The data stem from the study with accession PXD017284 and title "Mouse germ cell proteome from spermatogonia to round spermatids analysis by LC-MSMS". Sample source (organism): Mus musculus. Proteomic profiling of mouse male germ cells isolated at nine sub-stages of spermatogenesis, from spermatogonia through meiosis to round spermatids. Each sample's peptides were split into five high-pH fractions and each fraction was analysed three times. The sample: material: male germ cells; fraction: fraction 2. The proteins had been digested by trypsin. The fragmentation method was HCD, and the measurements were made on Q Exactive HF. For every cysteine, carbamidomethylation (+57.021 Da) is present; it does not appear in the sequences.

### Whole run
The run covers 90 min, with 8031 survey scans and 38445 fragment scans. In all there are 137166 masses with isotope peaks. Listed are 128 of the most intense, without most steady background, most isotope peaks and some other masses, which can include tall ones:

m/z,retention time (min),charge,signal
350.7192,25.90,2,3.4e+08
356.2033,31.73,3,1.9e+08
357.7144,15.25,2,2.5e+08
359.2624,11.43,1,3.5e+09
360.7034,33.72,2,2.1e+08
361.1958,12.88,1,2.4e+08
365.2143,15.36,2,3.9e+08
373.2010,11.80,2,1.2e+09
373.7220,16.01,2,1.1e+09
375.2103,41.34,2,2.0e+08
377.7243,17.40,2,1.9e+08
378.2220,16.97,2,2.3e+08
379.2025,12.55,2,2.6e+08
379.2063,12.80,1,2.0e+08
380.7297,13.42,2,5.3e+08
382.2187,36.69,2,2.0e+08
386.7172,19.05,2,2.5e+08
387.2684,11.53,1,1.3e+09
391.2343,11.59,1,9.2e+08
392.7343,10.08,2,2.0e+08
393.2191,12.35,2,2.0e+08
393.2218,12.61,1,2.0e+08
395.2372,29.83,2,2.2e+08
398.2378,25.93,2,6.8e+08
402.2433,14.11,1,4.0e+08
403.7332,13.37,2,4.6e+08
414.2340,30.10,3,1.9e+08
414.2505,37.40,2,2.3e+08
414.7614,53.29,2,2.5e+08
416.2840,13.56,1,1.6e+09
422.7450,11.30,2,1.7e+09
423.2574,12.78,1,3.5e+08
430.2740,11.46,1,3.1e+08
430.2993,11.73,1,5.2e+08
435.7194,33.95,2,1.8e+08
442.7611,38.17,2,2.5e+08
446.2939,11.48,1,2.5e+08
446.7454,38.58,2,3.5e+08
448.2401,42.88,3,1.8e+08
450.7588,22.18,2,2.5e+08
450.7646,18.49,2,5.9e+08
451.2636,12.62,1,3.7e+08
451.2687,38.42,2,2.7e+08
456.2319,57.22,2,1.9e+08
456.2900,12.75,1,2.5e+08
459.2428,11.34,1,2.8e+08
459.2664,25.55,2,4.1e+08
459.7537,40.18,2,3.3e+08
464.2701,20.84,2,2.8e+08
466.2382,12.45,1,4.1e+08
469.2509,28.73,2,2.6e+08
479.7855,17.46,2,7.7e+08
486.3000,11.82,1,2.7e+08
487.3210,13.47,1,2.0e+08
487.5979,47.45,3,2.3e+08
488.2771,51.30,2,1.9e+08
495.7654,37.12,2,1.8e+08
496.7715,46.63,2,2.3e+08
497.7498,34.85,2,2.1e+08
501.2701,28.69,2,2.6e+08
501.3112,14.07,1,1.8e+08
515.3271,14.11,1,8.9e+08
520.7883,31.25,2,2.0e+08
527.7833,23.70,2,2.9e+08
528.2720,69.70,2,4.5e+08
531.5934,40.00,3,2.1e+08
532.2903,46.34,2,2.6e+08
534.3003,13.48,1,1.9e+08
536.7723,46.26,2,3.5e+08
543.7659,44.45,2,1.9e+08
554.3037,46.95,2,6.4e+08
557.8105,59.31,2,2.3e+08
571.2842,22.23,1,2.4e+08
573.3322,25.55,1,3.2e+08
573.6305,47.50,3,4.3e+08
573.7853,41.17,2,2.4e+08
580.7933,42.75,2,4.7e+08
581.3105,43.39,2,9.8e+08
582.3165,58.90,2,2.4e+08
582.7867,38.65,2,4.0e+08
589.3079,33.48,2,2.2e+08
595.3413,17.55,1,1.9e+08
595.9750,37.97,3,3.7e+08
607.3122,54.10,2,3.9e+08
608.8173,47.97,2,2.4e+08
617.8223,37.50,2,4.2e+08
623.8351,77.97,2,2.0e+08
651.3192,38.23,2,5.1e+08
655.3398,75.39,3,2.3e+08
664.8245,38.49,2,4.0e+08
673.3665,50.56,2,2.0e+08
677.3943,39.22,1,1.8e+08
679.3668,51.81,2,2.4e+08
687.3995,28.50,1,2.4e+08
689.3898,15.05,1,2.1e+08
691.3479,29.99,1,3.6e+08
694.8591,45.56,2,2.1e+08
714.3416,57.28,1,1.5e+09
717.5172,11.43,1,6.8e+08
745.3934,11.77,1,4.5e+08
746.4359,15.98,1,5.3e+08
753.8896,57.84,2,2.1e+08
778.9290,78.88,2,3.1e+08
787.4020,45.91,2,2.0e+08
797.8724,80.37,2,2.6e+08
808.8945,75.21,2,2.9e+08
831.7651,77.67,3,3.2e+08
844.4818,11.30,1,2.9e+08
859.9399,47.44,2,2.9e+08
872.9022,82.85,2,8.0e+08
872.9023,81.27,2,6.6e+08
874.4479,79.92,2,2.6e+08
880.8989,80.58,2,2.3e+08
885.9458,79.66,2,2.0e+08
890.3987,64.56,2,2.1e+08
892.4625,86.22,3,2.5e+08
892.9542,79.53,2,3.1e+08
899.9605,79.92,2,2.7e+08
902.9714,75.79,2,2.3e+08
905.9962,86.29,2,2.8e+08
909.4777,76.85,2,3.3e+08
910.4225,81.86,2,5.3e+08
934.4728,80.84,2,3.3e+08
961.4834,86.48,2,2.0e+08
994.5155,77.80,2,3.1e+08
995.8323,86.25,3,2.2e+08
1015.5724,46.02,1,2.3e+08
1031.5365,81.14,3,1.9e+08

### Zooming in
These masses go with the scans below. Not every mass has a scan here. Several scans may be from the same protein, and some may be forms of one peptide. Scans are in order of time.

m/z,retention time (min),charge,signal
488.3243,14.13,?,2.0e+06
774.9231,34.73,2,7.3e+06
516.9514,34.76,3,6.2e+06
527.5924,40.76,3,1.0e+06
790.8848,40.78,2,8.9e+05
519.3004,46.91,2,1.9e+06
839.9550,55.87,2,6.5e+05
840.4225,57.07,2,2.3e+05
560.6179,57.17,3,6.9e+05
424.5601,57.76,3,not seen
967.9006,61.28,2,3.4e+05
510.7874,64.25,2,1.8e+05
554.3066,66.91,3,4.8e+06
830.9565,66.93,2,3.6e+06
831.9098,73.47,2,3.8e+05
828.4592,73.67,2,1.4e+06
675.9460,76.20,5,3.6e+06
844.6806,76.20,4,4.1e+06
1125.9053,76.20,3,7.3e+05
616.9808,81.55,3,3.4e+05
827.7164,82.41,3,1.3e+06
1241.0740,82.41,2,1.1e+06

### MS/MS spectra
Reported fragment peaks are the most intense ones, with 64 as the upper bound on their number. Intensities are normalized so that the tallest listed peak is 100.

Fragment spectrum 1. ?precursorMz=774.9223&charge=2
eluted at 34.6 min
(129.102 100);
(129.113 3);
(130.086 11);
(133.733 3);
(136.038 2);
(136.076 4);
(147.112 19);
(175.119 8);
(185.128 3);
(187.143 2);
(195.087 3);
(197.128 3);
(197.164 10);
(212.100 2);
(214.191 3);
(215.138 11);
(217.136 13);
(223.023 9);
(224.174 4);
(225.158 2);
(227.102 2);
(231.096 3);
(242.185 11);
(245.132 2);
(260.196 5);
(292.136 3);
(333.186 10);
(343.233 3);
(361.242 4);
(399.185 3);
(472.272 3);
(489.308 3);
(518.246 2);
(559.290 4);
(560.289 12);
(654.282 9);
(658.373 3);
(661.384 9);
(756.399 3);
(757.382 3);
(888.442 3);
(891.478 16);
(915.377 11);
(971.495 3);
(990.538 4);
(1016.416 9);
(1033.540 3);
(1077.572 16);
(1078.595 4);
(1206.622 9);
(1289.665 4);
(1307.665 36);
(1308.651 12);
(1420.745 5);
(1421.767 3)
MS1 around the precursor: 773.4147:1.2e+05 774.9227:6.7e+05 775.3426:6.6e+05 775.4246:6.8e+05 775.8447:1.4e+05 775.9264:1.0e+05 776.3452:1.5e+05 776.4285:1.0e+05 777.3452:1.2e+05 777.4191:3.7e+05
Peak labels: y1 +K 147.112, y2 +I 260.196, y3 +T 361.242, y4 +Q 489.308, y6 +TA 661.384, y8 +TE 891.478, y9 +V 990.538, y10 +S 1077.572, y11 +E 1206.622, y12 +T 1307.665, y13 +I 1420.745, b2 +KI 242.185, b3 +T 343.233, b4 +E 472.272, b6 +SV 658.373, b12 1289.665, y1-H2O 129.102, y1-NH3 130.086, b2-H2O 224.174, b2-NH3 225.158, b9-H2O 971.495, a2 214.191
Interpretation: KITESVTETAQTIK - 99%
From: Synapse-associated protein 1 (Syap1, Q9D5V6)

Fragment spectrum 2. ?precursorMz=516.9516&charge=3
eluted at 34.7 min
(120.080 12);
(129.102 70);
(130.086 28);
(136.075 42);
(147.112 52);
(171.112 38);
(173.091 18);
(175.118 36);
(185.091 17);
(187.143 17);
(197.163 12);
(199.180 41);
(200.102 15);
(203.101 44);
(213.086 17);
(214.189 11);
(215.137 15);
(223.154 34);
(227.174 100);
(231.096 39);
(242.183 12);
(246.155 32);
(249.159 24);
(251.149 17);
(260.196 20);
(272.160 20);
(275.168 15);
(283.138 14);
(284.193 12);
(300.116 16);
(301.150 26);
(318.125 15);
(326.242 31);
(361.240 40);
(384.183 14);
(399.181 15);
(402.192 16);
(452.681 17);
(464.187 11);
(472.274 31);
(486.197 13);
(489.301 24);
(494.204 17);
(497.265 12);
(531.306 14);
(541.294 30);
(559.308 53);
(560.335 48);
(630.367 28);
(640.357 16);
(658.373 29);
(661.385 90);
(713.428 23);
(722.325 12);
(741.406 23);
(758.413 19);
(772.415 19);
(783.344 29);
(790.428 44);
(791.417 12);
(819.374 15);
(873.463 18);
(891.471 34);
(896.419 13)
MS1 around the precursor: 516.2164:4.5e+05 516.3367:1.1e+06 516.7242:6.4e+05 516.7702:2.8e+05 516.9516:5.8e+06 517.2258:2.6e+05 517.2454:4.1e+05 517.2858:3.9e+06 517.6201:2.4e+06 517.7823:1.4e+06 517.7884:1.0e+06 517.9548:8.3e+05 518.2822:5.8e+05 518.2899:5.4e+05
Same neutral mass as scan 1, at another charge and at about the same time. The peaks in common include that scan's b4, b6, y1, y2, y3, y4, y6 and y8.
Peak labels: y1 +K 147.112, y2 +I 260.196, y3 +T 361.240, y4 +Q 489.301, y5 +A 560.335, y6 +T 661.385, y7 +E 790.428, y8 +T 891.471, b2 +KI 242.183, b4 +TE 472.274, b5 +S 559.308, b6 +V 658.373, y1-H2O 129.102, y1-NH3 130.086, y5-NH3++ 272.160, y7-H2O 772.415, y8-H2O 873.463, b5-H2O 541.294, b6-H2O 640.357, b7-H2O 741.406, a2 214.189, int(TAQ-H2O) 283.138, int(TES-H2O) 300.116, int(TAQ) 301.150, int(TES) 318.125
Interpretation: KITESVTETAQTIK - 99%
From: Synapse-associated protein 1 (Syap1, Q9D5V6)

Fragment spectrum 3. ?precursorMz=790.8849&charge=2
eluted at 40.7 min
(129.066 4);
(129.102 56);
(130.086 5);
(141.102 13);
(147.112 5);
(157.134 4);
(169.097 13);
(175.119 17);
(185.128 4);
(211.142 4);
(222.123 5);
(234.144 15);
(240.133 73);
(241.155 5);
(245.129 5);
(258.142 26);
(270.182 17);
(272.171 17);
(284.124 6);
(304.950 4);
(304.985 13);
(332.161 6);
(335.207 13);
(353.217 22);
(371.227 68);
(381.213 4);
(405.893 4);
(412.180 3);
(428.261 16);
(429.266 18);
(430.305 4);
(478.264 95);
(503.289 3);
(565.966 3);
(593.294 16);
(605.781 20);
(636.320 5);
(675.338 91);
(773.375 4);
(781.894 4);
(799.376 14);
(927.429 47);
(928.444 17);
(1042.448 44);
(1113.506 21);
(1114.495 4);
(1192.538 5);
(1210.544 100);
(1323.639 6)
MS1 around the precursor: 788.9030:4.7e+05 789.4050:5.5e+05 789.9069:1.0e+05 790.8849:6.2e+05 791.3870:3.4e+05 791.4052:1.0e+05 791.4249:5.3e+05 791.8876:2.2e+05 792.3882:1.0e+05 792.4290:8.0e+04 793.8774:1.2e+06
Peak labels: y1 +R 175.119, y5 636.320, y6 +Y 799.376, y7 +Q 927.429, y8 +N[+0.9840] 1042.448, y9 +A 1113.506, y10 +P 1210.544, y10++ 605.781, y11 +L 1323.639, b2 +EK 258.142, b3 +L 371.227, y2-NH3 245.129, y3-NH3 332.161, y10-H2O 1192.538, b2-H2O 240.133, b3-H2O 353.217, b8-NH3 928.444, parent-H2O++ 781.894, int(PA-CO) 141.102, int(PA) 169.097, int(LP) 211.142, int(PAN[+0.9840]) 284.124, int(PAN[+0.9840]Q) 412.180
Interpretation: EKLPAN[+0.9840]QYTWSSR - 99%
From: Tripeptidyl-peptidase 2 (Tpp2, Q64514)

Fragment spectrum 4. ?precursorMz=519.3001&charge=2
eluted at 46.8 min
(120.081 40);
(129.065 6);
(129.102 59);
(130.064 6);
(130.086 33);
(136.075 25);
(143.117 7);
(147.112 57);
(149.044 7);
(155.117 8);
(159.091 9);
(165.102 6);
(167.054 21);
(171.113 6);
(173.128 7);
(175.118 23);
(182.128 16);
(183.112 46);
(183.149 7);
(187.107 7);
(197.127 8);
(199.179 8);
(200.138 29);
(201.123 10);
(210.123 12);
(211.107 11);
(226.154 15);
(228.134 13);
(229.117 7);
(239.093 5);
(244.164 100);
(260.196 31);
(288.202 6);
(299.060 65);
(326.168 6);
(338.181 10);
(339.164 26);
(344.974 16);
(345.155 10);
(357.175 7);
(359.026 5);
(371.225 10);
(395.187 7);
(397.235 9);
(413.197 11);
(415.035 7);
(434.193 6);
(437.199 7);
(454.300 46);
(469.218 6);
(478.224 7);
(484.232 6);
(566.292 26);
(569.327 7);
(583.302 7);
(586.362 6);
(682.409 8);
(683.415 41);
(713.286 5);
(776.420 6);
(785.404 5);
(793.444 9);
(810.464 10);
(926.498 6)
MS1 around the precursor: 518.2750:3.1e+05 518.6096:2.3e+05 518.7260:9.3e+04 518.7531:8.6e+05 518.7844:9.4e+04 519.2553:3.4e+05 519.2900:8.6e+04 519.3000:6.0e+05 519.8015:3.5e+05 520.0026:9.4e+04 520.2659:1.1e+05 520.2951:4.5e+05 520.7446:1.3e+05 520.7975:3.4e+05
Peak labels: y1 +K 147.112, y2 +P 244.164, y4 +PL 454.300, y5 +D 569.327, y6 +L 682.409, y7 +Q 810.464, b2 +QV 228.134, y1-H2O 129.102, y1-NH3 130.086, y2-H2O 226.154, y7-NH3 793.444, b2-H2O 210.123, b2-NH3 211.107, b3-H2O 338.181, b3-NH3 339.164, b5-H2O 566.292, b7-H2O 776.420, a2 200.138, int(LDP) 326.168, int(QLD) 357.175
Interpretation: QVQLDPLPK - 99%
From: SWI/SNF-related matrix-associated actin-dependent regulator of chromatin subfamily A-like protein 1 (Smarcal1, Q8BJL0)

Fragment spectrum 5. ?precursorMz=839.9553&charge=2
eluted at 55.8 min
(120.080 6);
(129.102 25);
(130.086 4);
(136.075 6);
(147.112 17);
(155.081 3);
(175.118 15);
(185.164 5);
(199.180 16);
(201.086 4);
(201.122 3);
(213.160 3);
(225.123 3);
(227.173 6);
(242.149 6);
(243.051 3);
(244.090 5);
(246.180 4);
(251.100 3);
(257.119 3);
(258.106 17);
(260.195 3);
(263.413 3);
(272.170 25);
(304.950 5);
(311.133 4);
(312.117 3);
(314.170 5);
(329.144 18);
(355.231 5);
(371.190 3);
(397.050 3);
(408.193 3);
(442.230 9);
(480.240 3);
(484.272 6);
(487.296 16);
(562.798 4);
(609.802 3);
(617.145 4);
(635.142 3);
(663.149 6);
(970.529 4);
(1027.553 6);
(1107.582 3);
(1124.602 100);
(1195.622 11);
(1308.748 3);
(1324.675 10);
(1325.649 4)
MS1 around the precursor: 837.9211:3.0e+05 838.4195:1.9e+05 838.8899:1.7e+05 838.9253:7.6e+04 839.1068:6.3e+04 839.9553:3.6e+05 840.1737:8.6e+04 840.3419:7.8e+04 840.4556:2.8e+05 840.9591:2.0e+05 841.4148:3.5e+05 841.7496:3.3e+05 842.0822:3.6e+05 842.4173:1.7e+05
Peak labels: y1 +R 175.118, y4 +ALQ 487.296, y9 970.529, y10 +G 1027.553, y11 +P 1124.602, y11++ 562.798, y12 +A 1195.622, y13 +E 1324.675, b2 +LL 227.173, b3 +Q 355.231, b4 +E 484.272, y11-NH3 1107.582, a2 199.180, int(PG) 155.081, int(EA) 201.086, int(TV) 201.122, int(LQ) 242.149, int(QE) 258.106, int(QEA-H2O) 311.133, int(QEA) 329.144, int(LQE) 371.190, int(LQEA) 442.230
Interpretation: LLQEAPGPATVDALQR - 99%
From: AP-5 complex subunit zeta-1 (Ap5z1, Q3U829)

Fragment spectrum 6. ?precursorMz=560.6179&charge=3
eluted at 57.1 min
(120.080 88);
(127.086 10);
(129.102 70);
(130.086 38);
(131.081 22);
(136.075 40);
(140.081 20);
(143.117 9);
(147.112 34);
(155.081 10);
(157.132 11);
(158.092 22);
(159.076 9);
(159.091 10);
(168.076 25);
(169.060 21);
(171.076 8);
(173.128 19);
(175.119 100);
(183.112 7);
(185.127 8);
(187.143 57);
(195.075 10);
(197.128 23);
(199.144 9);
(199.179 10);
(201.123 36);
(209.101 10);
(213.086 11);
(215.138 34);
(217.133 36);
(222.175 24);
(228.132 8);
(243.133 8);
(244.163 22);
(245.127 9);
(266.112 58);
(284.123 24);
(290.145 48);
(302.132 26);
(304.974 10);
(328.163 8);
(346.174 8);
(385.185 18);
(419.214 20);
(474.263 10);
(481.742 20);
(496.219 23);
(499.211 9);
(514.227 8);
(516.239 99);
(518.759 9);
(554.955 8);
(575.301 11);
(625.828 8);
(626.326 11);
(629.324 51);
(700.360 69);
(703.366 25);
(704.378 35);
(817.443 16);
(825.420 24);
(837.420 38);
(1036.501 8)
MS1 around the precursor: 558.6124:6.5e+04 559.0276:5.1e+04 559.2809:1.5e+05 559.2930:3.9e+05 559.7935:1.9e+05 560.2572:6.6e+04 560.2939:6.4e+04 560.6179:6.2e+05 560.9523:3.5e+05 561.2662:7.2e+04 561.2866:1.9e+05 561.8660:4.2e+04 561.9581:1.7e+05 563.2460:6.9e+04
Peak labels: y1 +R 175.119, y2 +D 290.145, y4 +PE 516.239, y5 +L 629.324, y6 +A 700.360, y7 +H 837.420, y7++ 419.214, y9++ +AQ 518.759, y10++ +L 575.301, y11++ +T 625.828, y4-NH3 499.211, b2-H2O 168.076, b2-NH3 169.060, b3-NH3 266.112, b5-NH3 514.227, b6-H2O 626.326, b8-H2O 825.420, b9-H2O++ 481.742, a2 158.092, int(GP-CO) 127.086, int(GP) 155.081, int(LA-CO) 157.132, int(LA) 185.127, int(TL-CO) 187.143, int(TL-H2O) 197.128, int(HA) 209.101, int(TL) 215.138, int(PF-CO) 217.133, int(PF) 245.127, int(PFT-H2O) 328.163, int(PFT) 346.174, immonium F 120.080
Interpretation: QGPFTLAQHALPEDR - 99%
From: Pseudouridylate synthase TRUB1 (Trub1, Q8C0D0)

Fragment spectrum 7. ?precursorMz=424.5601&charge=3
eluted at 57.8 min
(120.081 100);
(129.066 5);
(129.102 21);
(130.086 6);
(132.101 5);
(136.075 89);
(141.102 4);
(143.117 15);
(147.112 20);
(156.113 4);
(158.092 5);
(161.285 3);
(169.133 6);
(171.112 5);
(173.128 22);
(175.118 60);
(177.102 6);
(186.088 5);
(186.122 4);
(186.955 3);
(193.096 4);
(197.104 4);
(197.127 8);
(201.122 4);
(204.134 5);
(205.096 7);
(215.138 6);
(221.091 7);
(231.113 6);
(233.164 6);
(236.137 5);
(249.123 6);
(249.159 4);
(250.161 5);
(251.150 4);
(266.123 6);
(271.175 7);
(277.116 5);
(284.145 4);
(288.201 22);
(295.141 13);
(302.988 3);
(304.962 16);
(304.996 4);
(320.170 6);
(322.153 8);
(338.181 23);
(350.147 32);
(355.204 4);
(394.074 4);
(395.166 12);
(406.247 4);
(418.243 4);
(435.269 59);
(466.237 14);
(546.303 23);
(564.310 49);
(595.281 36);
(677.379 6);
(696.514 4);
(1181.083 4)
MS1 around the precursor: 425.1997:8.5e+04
Peak labels: y1 +R 175.118, y2 +L 288.201, y3 +F 435.269, y4 +E 564.310, b2 +SL 201.122, b3 +H 338.181, b4 +Q 466.237, b5 +E 595.281, y1-NH3 158.092, y2-NH3 271.175, y3-NH3 418.243, y4-H2O 546.303, b3-H2O 320.170, a2 173.128, int(EF-CO) 249.123, int(LH) 251.150, int(HQ) 266.123, int(EF) 277.116, int(HQE) 395.166, immonium F 120.081
Interpretation: SLHQELEFLR - 99%
From: Ski oncogene (Ski, B1AUF1)

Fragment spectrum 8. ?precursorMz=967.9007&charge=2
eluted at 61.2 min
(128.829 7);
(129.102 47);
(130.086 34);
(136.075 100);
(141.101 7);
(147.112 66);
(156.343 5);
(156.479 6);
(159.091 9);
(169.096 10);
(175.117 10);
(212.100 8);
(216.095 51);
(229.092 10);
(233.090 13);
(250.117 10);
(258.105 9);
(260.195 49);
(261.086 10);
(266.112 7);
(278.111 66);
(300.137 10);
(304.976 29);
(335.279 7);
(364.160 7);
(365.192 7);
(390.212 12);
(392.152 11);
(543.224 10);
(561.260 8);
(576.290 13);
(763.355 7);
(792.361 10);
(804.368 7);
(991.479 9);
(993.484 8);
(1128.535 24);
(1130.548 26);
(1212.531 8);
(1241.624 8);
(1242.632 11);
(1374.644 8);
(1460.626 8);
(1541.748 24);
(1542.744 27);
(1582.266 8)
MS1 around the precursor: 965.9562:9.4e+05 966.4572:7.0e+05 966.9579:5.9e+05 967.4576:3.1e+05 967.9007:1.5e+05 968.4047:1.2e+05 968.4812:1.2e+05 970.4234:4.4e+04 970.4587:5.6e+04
Peak labels: y1 +K 147.112, y3 +GW 390.212, y4 +W 576.290, y6 +SE 792.361, y9 +YEQ 1212.531, y11 +TM[+15.9949] 1460.626, b2 +TN 216.095, y1-H2O 129.102, y1-NH3 130.086, immonium Y 136.075, immonium W 159.091
Interpretation: TNMQTM[+15.9949]YEQSEWGWK - 98%
From: N-alpha-acetyltransferase 40 (Naa40, Q8VE10)

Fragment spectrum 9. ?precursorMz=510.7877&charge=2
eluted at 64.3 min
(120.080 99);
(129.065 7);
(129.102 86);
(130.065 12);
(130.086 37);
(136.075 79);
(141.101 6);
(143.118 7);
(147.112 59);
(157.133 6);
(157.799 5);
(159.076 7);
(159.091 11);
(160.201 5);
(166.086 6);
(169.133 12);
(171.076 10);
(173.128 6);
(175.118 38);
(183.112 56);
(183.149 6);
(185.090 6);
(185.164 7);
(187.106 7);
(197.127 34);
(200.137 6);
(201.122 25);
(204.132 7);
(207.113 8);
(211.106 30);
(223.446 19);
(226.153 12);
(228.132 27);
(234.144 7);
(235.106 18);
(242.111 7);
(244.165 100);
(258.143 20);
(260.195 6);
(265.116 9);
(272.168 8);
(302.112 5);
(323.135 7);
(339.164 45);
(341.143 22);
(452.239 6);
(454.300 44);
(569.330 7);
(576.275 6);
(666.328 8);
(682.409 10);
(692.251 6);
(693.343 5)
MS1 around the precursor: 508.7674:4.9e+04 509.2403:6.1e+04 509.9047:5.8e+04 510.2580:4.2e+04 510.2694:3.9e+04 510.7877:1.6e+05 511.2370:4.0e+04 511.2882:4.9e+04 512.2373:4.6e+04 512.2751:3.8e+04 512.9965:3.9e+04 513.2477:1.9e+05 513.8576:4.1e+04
Against scan 4, this peptide measures about 17.02 Da lighter. Shared peaks include scan 4's y1, y2, y4, y5 and y6. Shifted by that mass: that scan's b2 to 211.106.
Peak labels: y1 +K 147.112, y2 +P 244.165, y4 +PL 454.300, y5 +D 569.330, y6 +L 682.409, b2 +[-17.0265]-QV 211.106, b3 +Q 339.164, y1-H2O 129.102, y1-NH3 130.086, y2-H2O 226.153, a2 183.112
Interpretation: [-17.0265]-QVQLDPLPK - 99%
From: SWI/SNF-related matrix-associated actin-dependent regulator of chromatin subfamily A-like protein 1 (Smarcal1, Q8BJL0)

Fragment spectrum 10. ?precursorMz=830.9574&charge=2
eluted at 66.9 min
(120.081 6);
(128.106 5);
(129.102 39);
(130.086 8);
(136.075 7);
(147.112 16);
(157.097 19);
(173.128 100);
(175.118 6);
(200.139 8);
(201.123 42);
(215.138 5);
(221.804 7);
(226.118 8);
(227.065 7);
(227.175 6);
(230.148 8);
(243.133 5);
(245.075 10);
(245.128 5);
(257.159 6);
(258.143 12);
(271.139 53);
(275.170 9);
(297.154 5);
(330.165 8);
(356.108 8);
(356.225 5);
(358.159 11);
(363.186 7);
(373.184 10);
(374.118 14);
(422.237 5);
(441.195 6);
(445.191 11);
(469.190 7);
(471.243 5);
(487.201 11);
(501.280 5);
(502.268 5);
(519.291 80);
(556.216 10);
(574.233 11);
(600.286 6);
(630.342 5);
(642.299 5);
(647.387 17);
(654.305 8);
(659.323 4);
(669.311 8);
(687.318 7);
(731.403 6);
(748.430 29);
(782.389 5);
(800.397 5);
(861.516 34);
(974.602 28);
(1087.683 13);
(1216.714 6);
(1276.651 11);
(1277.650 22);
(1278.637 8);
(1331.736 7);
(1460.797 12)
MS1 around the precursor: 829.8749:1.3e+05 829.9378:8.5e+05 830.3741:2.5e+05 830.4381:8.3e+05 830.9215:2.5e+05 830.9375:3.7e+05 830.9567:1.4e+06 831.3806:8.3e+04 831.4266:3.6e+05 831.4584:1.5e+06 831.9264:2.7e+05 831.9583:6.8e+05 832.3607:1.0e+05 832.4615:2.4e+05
Peak labels: y1 +K 147.112, y2 +Q 275.170, y3 +F 422.237, y4 +P 519.291, y5 +K 647.387, y6 +T 748.430, y7 +L 861.516, y8 +L 974.602, y9 +L 1087.683, y10 +E 1216.714, y12 +ED 1460.797, b2 +TV 201.123, b3 +E 330.165, b4 +D 445.191, b5 +E 574.233, b6 +L 687.318, b7 +L 800.397, y1-H2O 129.102, y1-NH3 130.086, y2-H2O 257.159, y2-NH3 258.143, y4-H2O 501.280, y4-NH3 502.268, y6-NH3 731.403, b6-H2O 669.311, b7-H2O 782.389, a2 173.128, a6 659.323, int(LT) 215.138, int(ED-H2O) 227.065, int(LL) 227.175, int(TK) 230.148, int(EL) 243.133, int(ED) 245.075, int(PF) 245.128, int(EDE-H2O) 356.108, int(DEL) 358.159, int(PFQ) 373.184, int(EDE) 374.118, int(DELL) 471.243, int(EDEL) 487.201, immonium F 120.081
Interpretation: TVEDELLLTKPFQK - 99%
From: Protein FRA10AC1 homolog (Fra10ac1, Q8BP78)

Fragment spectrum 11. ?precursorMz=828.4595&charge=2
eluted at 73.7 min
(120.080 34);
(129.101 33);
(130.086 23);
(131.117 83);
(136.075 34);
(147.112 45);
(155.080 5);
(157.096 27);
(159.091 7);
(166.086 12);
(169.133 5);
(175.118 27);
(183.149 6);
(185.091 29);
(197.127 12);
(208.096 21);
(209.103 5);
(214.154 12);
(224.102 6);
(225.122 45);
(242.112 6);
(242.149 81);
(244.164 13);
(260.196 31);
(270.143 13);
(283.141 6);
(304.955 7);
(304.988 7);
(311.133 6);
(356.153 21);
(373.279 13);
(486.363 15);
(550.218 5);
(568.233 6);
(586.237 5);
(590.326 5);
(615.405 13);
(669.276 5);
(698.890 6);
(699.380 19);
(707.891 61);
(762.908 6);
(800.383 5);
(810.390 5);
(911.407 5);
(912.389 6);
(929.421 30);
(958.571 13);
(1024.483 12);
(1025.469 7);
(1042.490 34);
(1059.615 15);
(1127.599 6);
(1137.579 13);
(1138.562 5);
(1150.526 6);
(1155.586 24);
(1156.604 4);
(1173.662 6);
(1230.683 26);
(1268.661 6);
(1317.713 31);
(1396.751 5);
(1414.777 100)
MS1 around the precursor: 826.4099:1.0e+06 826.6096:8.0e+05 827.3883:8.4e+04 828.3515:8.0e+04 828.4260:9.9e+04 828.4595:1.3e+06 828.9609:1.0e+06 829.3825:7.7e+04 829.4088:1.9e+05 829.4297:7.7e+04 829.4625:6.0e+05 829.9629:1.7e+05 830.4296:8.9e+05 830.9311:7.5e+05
Peak labels: y1 +K 147.112, y2 +I 260.196, y3 +L 373.279, y4 +L 486.363, y5 +E 615.405, y8 +ETL 958.571, y9 +T 1059.615, y10 +N 1173.662, y11 +G 1230.683, y12 +S 1317.713, y13 +P 1414.777, y13++ 707.891, b2 +IQ 242.149, y1-H2O 129.101, y1-NH3 130.086, y13-H2O++ 698.890, y13-NH3++ 699.380, y14-H2O++ 762.908, b2-NH3 225.122, b9-NH3 911.407, b10-NH3 1024.483, a2 214.154, int(PS-CO) 157.096, int(PS) 185.091, int(PSG-H2O) 224.102, int(PSG) 242.112, int(PSGN) 356.153
Interpretation: IQPSGNTETLELLIK - 99%
From: Poly(A) RNA polymerase, mitochondrial (Mtpap, Q9D0D3)

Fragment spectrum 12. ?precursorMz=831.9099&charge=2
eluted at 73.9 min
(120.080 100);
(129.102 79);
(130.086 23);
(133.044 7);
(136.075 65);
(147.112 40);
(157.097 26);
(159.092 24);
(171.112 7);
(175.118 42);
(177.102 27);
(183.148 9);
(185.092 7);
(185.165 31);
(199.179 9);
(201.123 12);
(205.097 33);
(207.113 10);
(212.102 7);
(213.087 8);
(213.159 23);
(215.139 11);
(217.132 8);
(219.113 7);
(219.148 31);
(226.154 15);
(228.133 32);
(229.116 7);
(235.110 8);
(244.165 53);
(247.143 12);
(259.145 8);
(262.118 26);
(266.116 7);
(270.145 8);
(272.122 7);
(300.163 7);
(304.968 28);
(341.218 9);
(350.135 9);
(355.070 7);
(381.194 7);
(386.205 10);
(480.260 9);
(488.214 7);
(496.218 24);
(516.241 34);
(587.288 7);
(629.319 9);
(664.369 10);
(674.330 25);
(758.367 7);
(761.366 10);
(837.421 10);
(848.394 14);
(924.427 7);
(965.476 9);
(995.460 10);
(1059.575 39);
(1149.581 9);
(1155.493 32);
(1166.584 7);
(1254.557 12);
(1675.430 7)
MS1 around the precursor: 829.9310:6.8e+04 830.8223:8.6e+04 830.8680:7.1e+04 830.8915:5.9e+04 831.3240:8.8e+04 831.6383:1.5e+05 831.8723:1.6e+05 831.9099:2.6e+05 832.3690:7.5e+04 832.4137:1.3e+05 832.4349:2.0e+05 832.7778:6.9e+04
Relative to scan 6, this peptide measures about 17.03 Da lighter. Recurring here: that scan's y1, y4, y5 and y7.
Peak labels: y1 +R 175.118, y4 +PED 516.241, y5 +L 629.319, y7 +HA 837.421, y8 +Q 965.476, y10 +LA 1149.581, b3 +[-17.0265]-QGP 266.116, b5-H2O 496.218, immonium F 120.080
Interpretation: [-17.0265]-QGPFTLAQHALPEDR - 99%
From: Pseudouridylate synthase TRUB1 (Trub1, Q8C0D0)
Likely interfering peptide: GFGFVCFSSPEEATK/2 at m/z 831.87, with y1 147.112, b2 205.097, b3 262.118, y6 674.330, y7 761.366, y8 848.394, y9 995.460, y10 1155.493, y11 1254.557

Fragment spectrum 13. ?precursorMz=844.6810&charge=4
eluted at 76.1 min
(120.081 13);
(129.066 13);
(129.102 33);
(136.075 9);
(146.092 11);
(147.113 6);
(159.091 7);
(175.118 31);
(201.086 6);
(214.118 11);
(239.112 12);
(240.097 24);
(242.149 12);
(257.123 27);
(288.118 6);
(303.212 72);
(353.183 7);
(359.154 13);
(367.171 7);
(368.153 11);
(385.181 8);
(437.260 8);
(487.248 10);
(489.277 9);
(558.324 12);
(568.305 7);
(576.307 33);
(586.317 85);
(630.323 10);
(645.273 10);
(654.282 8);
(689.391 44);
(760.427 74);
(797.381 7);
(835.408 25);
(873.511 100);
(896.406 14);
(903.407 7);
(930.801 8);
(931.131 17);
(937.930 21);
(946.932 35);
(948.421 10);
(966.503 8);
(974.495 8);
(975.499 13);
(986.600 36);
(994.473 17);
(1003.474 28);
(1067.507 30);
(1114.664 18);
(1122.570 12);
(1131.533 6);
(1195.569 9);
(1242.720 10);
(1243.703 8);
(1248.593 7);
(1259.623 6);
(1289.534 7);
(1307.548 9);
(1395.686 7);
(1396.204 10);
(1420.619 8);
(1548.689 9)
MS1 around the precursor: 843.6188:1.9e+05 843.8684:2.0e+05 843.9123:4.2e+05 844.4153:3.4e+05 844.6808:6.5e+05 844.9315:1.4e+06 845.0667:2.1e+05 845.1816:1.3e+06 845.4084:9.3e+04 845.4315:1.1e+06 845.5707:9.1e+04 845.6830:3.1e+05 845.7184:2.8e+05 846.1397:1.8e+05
Peak labels: y1 +R 175.118, y2 +K 303.212, y4 +AD 489.277, y5 +S 576.307, y6 +L 689.391, y7 +A 760.427, y8 +L 873.511, y8++ 437.260, y9 +I 986.600, y10 +Q 1114.664, y11 +Q 1242.720, y24++ 1395.686, y24+++ 930.801, b5 487.248, b6 +V 586.317, b9 +PPW 966.503, b16++ 896.406, b17++ +T 946.932, b18++ +I 1003.474, b19++ +Q 1067.507, b20++ +Q 1131.533, b21++ +Q 1195.569, b21+++ 797.381, b6-H2O 568.305, b17-H2O++ 937.930, b18-H2O++ 994.473, a6 558.324, int(EA) 201.086, int(IQ) 242.149, int(QQ) 257.123, int(SEA) 288.118, int(SEAA) 359.154, int(QQQ) 385.181, immonium W 159.091, y24+++ M+1 931.131
Interpretation: KSEAAVPPWVESHDEETIQQQILALSADKR - 99%
From: Synapse-associated protein 1 (Syap1, Q9D5V6)

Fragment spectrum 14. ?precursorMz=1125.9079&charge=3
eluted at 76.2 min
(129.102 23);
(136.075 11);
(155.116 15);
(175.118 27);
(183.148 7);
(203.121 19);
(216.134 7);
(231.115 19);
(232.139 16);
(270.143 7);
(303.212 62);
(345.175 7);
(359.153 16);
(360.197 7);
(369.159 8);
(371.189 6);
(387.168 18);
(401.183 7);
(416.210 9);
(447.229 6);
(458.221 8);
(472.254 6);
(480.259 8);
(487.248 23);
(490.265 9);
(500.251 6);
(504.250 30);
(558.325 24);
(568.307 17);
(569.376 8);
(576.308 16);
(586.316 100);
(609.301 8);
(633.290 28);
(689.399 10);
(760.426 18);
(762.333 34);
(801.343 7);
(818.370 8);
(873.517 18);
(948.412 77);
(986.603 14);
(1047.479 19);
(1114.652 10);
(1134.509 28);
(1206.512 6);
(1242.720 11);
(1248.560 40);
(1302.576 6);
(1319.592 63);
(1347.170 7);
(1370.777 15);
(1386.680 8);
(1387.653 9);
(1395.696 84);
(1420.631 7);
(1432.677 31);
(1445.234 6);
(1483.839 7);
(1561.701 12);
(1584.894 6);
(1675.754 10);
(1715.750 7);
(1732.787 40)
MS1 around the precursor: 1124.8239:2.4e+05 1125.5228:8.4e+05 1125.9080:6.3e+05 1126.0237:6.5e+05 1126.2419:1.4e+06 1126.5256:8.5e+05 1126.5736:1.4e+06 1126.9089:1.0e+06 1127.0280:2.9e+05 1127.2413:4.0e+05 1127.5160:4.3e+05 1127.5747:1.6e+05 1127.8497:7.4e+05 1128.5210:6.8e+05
Same neutral mass as scan 13, in a different charge state and at about the same time. Shared peaks include scan 13's y5, y6, y7, y8, y9, y10, y11 and y24++.
Peak labels: y1 +R 175.118, y2 +K 303.212, y5 +SAD 576.308, y6 +L 689.399, y7 +A 760.426, y8 +L 873.517, y9 +I 986.603, y10 +Q 1114.652, y11 +Q 1242.720, y12 +Q 1370.777, y13 +I 1483.839, y14 +T 1584.894, y23++ 1347.170, y24++ +P 1395.696, y25++ +V 1445.234, b2 +KS 216.134, b3 +E 345.175, b4 +A 416.210, b5 +A 487.248, b6 +V 586.316, y4-NH3 472.254, y24-H2O++ 1386.680, b6-H2O 568.307, a6 558.325, int(SEAA) 359.153, int(EAAV) 371.189, int(VPPW) 480.259, int(PPWVE) 609.301
Interpretation: KSEAAVPPWVESHDEETIQQQILALSADKR - 99%
From: Synapse-associated protein 1 (Syap1, Q9D5V6)

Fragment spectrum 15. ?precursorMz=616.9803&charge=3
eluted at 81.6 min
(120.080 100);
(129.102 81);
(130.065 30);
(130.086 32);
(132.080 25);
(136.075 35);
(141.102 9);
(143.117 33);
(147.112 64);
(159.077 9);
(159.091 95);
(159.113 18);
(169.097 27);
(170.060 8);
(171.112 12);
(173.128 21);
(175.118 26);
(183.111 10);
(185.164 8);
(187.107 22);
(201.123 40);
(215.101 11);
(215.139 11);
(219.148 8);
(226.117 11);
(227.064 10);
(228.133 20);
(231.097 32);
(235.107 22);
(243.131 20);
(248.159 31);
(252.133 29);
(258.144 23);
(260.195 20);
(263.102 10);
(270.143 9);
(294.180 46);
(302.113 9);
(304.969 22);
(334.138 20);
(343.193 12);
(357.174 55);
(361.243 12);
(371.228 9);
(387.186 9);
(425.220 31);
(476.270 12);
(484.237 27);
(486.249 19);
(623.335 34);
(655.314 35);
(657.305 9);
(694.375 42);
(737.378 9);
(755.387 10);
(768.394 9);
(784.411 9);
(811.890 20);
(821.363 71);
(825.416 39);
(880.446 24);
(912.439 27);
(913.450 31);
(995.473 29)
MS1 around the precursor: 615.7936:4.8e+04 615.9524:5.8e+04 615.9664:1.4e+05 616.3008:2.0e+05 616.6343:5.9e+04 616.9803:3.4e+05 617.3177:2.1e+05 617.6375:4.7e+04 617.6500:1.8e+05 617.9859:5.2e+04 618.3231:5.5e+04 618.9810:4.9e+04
Peak labels: y1 +K 147.112, y2 +T 248.159, y3 +L 361.243, y4 +D 476.270, y5 +F 623.335, y6 +A 694.375, y7 +W 880.446, y8 +D 995.473, b2 +VS 187.107, b5 +GLE 486.249, b8 +PAT 755.387, y1-H2O 129.102, y1-NH3 130.086, b2-H2O 169.097, b3-H2O 226.117, b8-H2O 737.378, a2 159.113, int(PAT-H2O) 252.133, int(SGL) 258.144, int(PAT) 270.143, int(AFD) 334.138, int(SGLE) 387.186, int(PATVD) 484.237, immonium F 120.080, immonium W 159.091
Interpretation: VSGLEPATVDWAFDLTK - 99%
From: N-alpha-acetyltransferase 40 (Naa40, Q8VE10)
Likely interfering peptide: KVDFSEDLSGLTEMFK/3 at m/z 615.97, with y2 294.180, b3 343.193, y3 425.220, y6 768.394, b7 821.363, y7 825.416, y8 912.439

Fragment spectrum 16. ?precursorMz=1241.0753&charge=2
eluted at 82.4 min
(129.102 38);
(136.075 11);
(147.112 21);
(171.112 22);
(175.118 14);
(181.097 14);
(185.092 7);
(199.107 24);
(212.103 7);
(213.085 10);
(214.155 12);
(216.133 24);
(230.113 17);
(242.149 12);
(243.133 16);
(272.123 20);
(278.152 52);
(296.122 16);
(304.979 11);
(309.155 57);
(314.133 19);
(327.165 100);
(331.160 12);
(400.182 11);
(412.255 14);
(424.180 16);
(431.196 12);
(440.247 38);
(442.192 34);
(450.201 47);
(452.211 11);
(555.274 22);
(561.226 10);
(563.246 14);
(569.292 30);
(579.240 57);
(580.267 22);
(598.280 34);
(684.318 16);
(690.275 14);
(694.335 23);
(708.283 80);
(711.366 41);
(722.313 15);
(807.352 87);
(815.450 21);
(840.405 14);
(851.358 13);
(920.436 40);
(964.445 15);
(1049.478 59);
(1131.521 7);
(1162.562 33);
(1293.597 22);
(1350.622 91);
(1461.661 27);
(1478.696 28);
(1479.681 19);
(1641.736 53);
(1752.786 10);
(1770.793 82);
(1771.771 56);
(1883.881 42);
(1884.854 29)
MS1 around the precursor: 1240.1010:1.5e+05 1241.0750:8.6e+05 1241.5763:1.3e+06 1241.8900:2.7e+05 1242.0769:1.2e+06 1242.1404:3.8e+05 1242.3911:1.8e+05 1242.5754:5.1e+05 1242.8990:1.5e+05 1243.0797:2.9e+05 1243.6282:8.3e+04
Peak labels: y1 +K 147.112, y2 +M 278.152, y4 +GD 450.201, y5 +E 579.240, y6 +E 708.283, y7 +V 807.352, y8 +I 920.436, y9 +E 1049.478, y10 +I 1162.562, y11 +M 1293.597, y12 +G 1350.622, y14 +YQ 1641.736, y15 +E 1770.793, y16 +I 1883.881, b3 +GVD 272.123, b6 +PTQ 598.280, b7 +I 711.366, b8 +E 840.405, b10 +YQ 1131.521, y5-H2O 561.226, y6-H2O 690.275, y13-NH3 1461.661, y15-H2O 1752.786, b5-H2O 452.211, b6-H2O 580.267, b7-NH3 694.335, a2 129.102, int(PT-CO) 171.112, int(PT-H2O) 181.097, int(DP-CO) 185.092, int(PT) 199.107, int(TQ-H2O) 212.103, int(DP) 213.085, int(QI-CO) 214.155, int(TQ) 230.113, int(QI) 242.149, int(IE) 243.133, int(DPT-H2O) 296.122, int(PTQ-H2O) 309.155, int(DPT) 314.133, int(PTQ) 327.165, int(GMIE) 431.196, int(PTQI) 440.247, int(DPTQ) 442.192, int(PTQIE) 569.292, immonium Y 136.075
Interpretation: GVDPTQIEYQGMIEIVEEGDMK - 99%
From: Cold shock domain-containing protein E1 (Csde1, Q91W50)

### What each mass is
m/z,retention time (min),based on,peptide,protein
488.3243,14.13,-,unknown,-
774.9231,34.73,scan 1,KITESVTETAQTIK,Syap1
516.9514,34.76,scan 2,KITESVTETAQTIK,Syap1
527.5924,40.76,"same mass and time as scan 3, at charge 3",EKLPAN[+0.9840]QYTWSSR,Tpp2
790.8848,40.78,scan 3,EKLPAN[+0.9840]QYTWSSR,Tpp2
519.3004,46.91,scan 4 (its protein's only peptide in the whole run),QVQLDPLPK,Smarcal1 (rests on one peptide)
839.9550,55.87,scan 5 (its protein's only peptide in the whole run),LLQEAPGPATVDALQR,Ap5z1 (rests on one peptide)
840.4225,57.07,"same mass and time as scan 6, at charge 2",QGPFTLAQHALPEDR,Trub1
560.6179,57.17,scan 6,QGPFTLAQHALPEDR,Trub1
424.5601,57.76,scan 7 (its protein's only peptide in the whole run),SLHQELEFLR,Ski (rests on one peptide)
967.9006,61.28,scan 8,TNMQTM[+15.9949]YEQSEWGWK,Naa40
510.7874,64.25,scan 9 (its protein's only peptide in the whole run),[-17.0265]-QVQLDPLPK,Smarcal1 (rests on one peptide)
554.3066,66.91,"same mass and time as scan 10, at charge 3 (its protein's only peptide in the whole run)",TVEDELLLTKPFQK,Fra10ac1 (rests on one peptide)
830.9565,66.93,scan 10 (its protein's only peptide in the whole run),TVEDELLLTKPFQK,Fra10ac1 (rests on one peptide)
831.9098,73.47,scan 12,[-17.0265]-QGPFTLAQHALPEDR,Trub1
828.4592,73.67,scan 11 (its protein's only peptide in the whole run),IQPSGNTETLELLIK,Mtpap (rests on one peptide)
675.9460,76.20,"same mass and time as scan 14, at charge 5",KSEAAVPPWVESHDEETIQQQILALSADKR,Syap1
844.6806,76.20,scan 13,KSEAAVPPWVESHDEETIQQQILALSADKR,Syap1
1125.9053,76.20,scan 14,KSEAAVPPWVESHDEETIQQQILALSADKR,Syap1
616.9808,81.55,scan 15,VSGLEPATVDWAFDLTK,Naa40
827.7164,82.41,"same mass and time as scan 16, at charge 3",GVDPTQIEYQGMIEIVEEGDMK,Csde1
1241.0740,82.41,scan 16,GVDPTQIEYQGMIEIVEEGDMK,Csde1

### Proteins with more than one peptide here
- Scans 1, 2, 13 and 14: 2 peptides of Synapse-associated protein 1 (Syap1, Q9D5V6). These scans cover residues 85-98 and 133-162 of its 365 residues.
- Scans 8 and 15: 2 peptides of N-alpha-acetyltransferase 40 (Naa40, Q8VE10). These scans cover residues 62-93 of its 237 residues.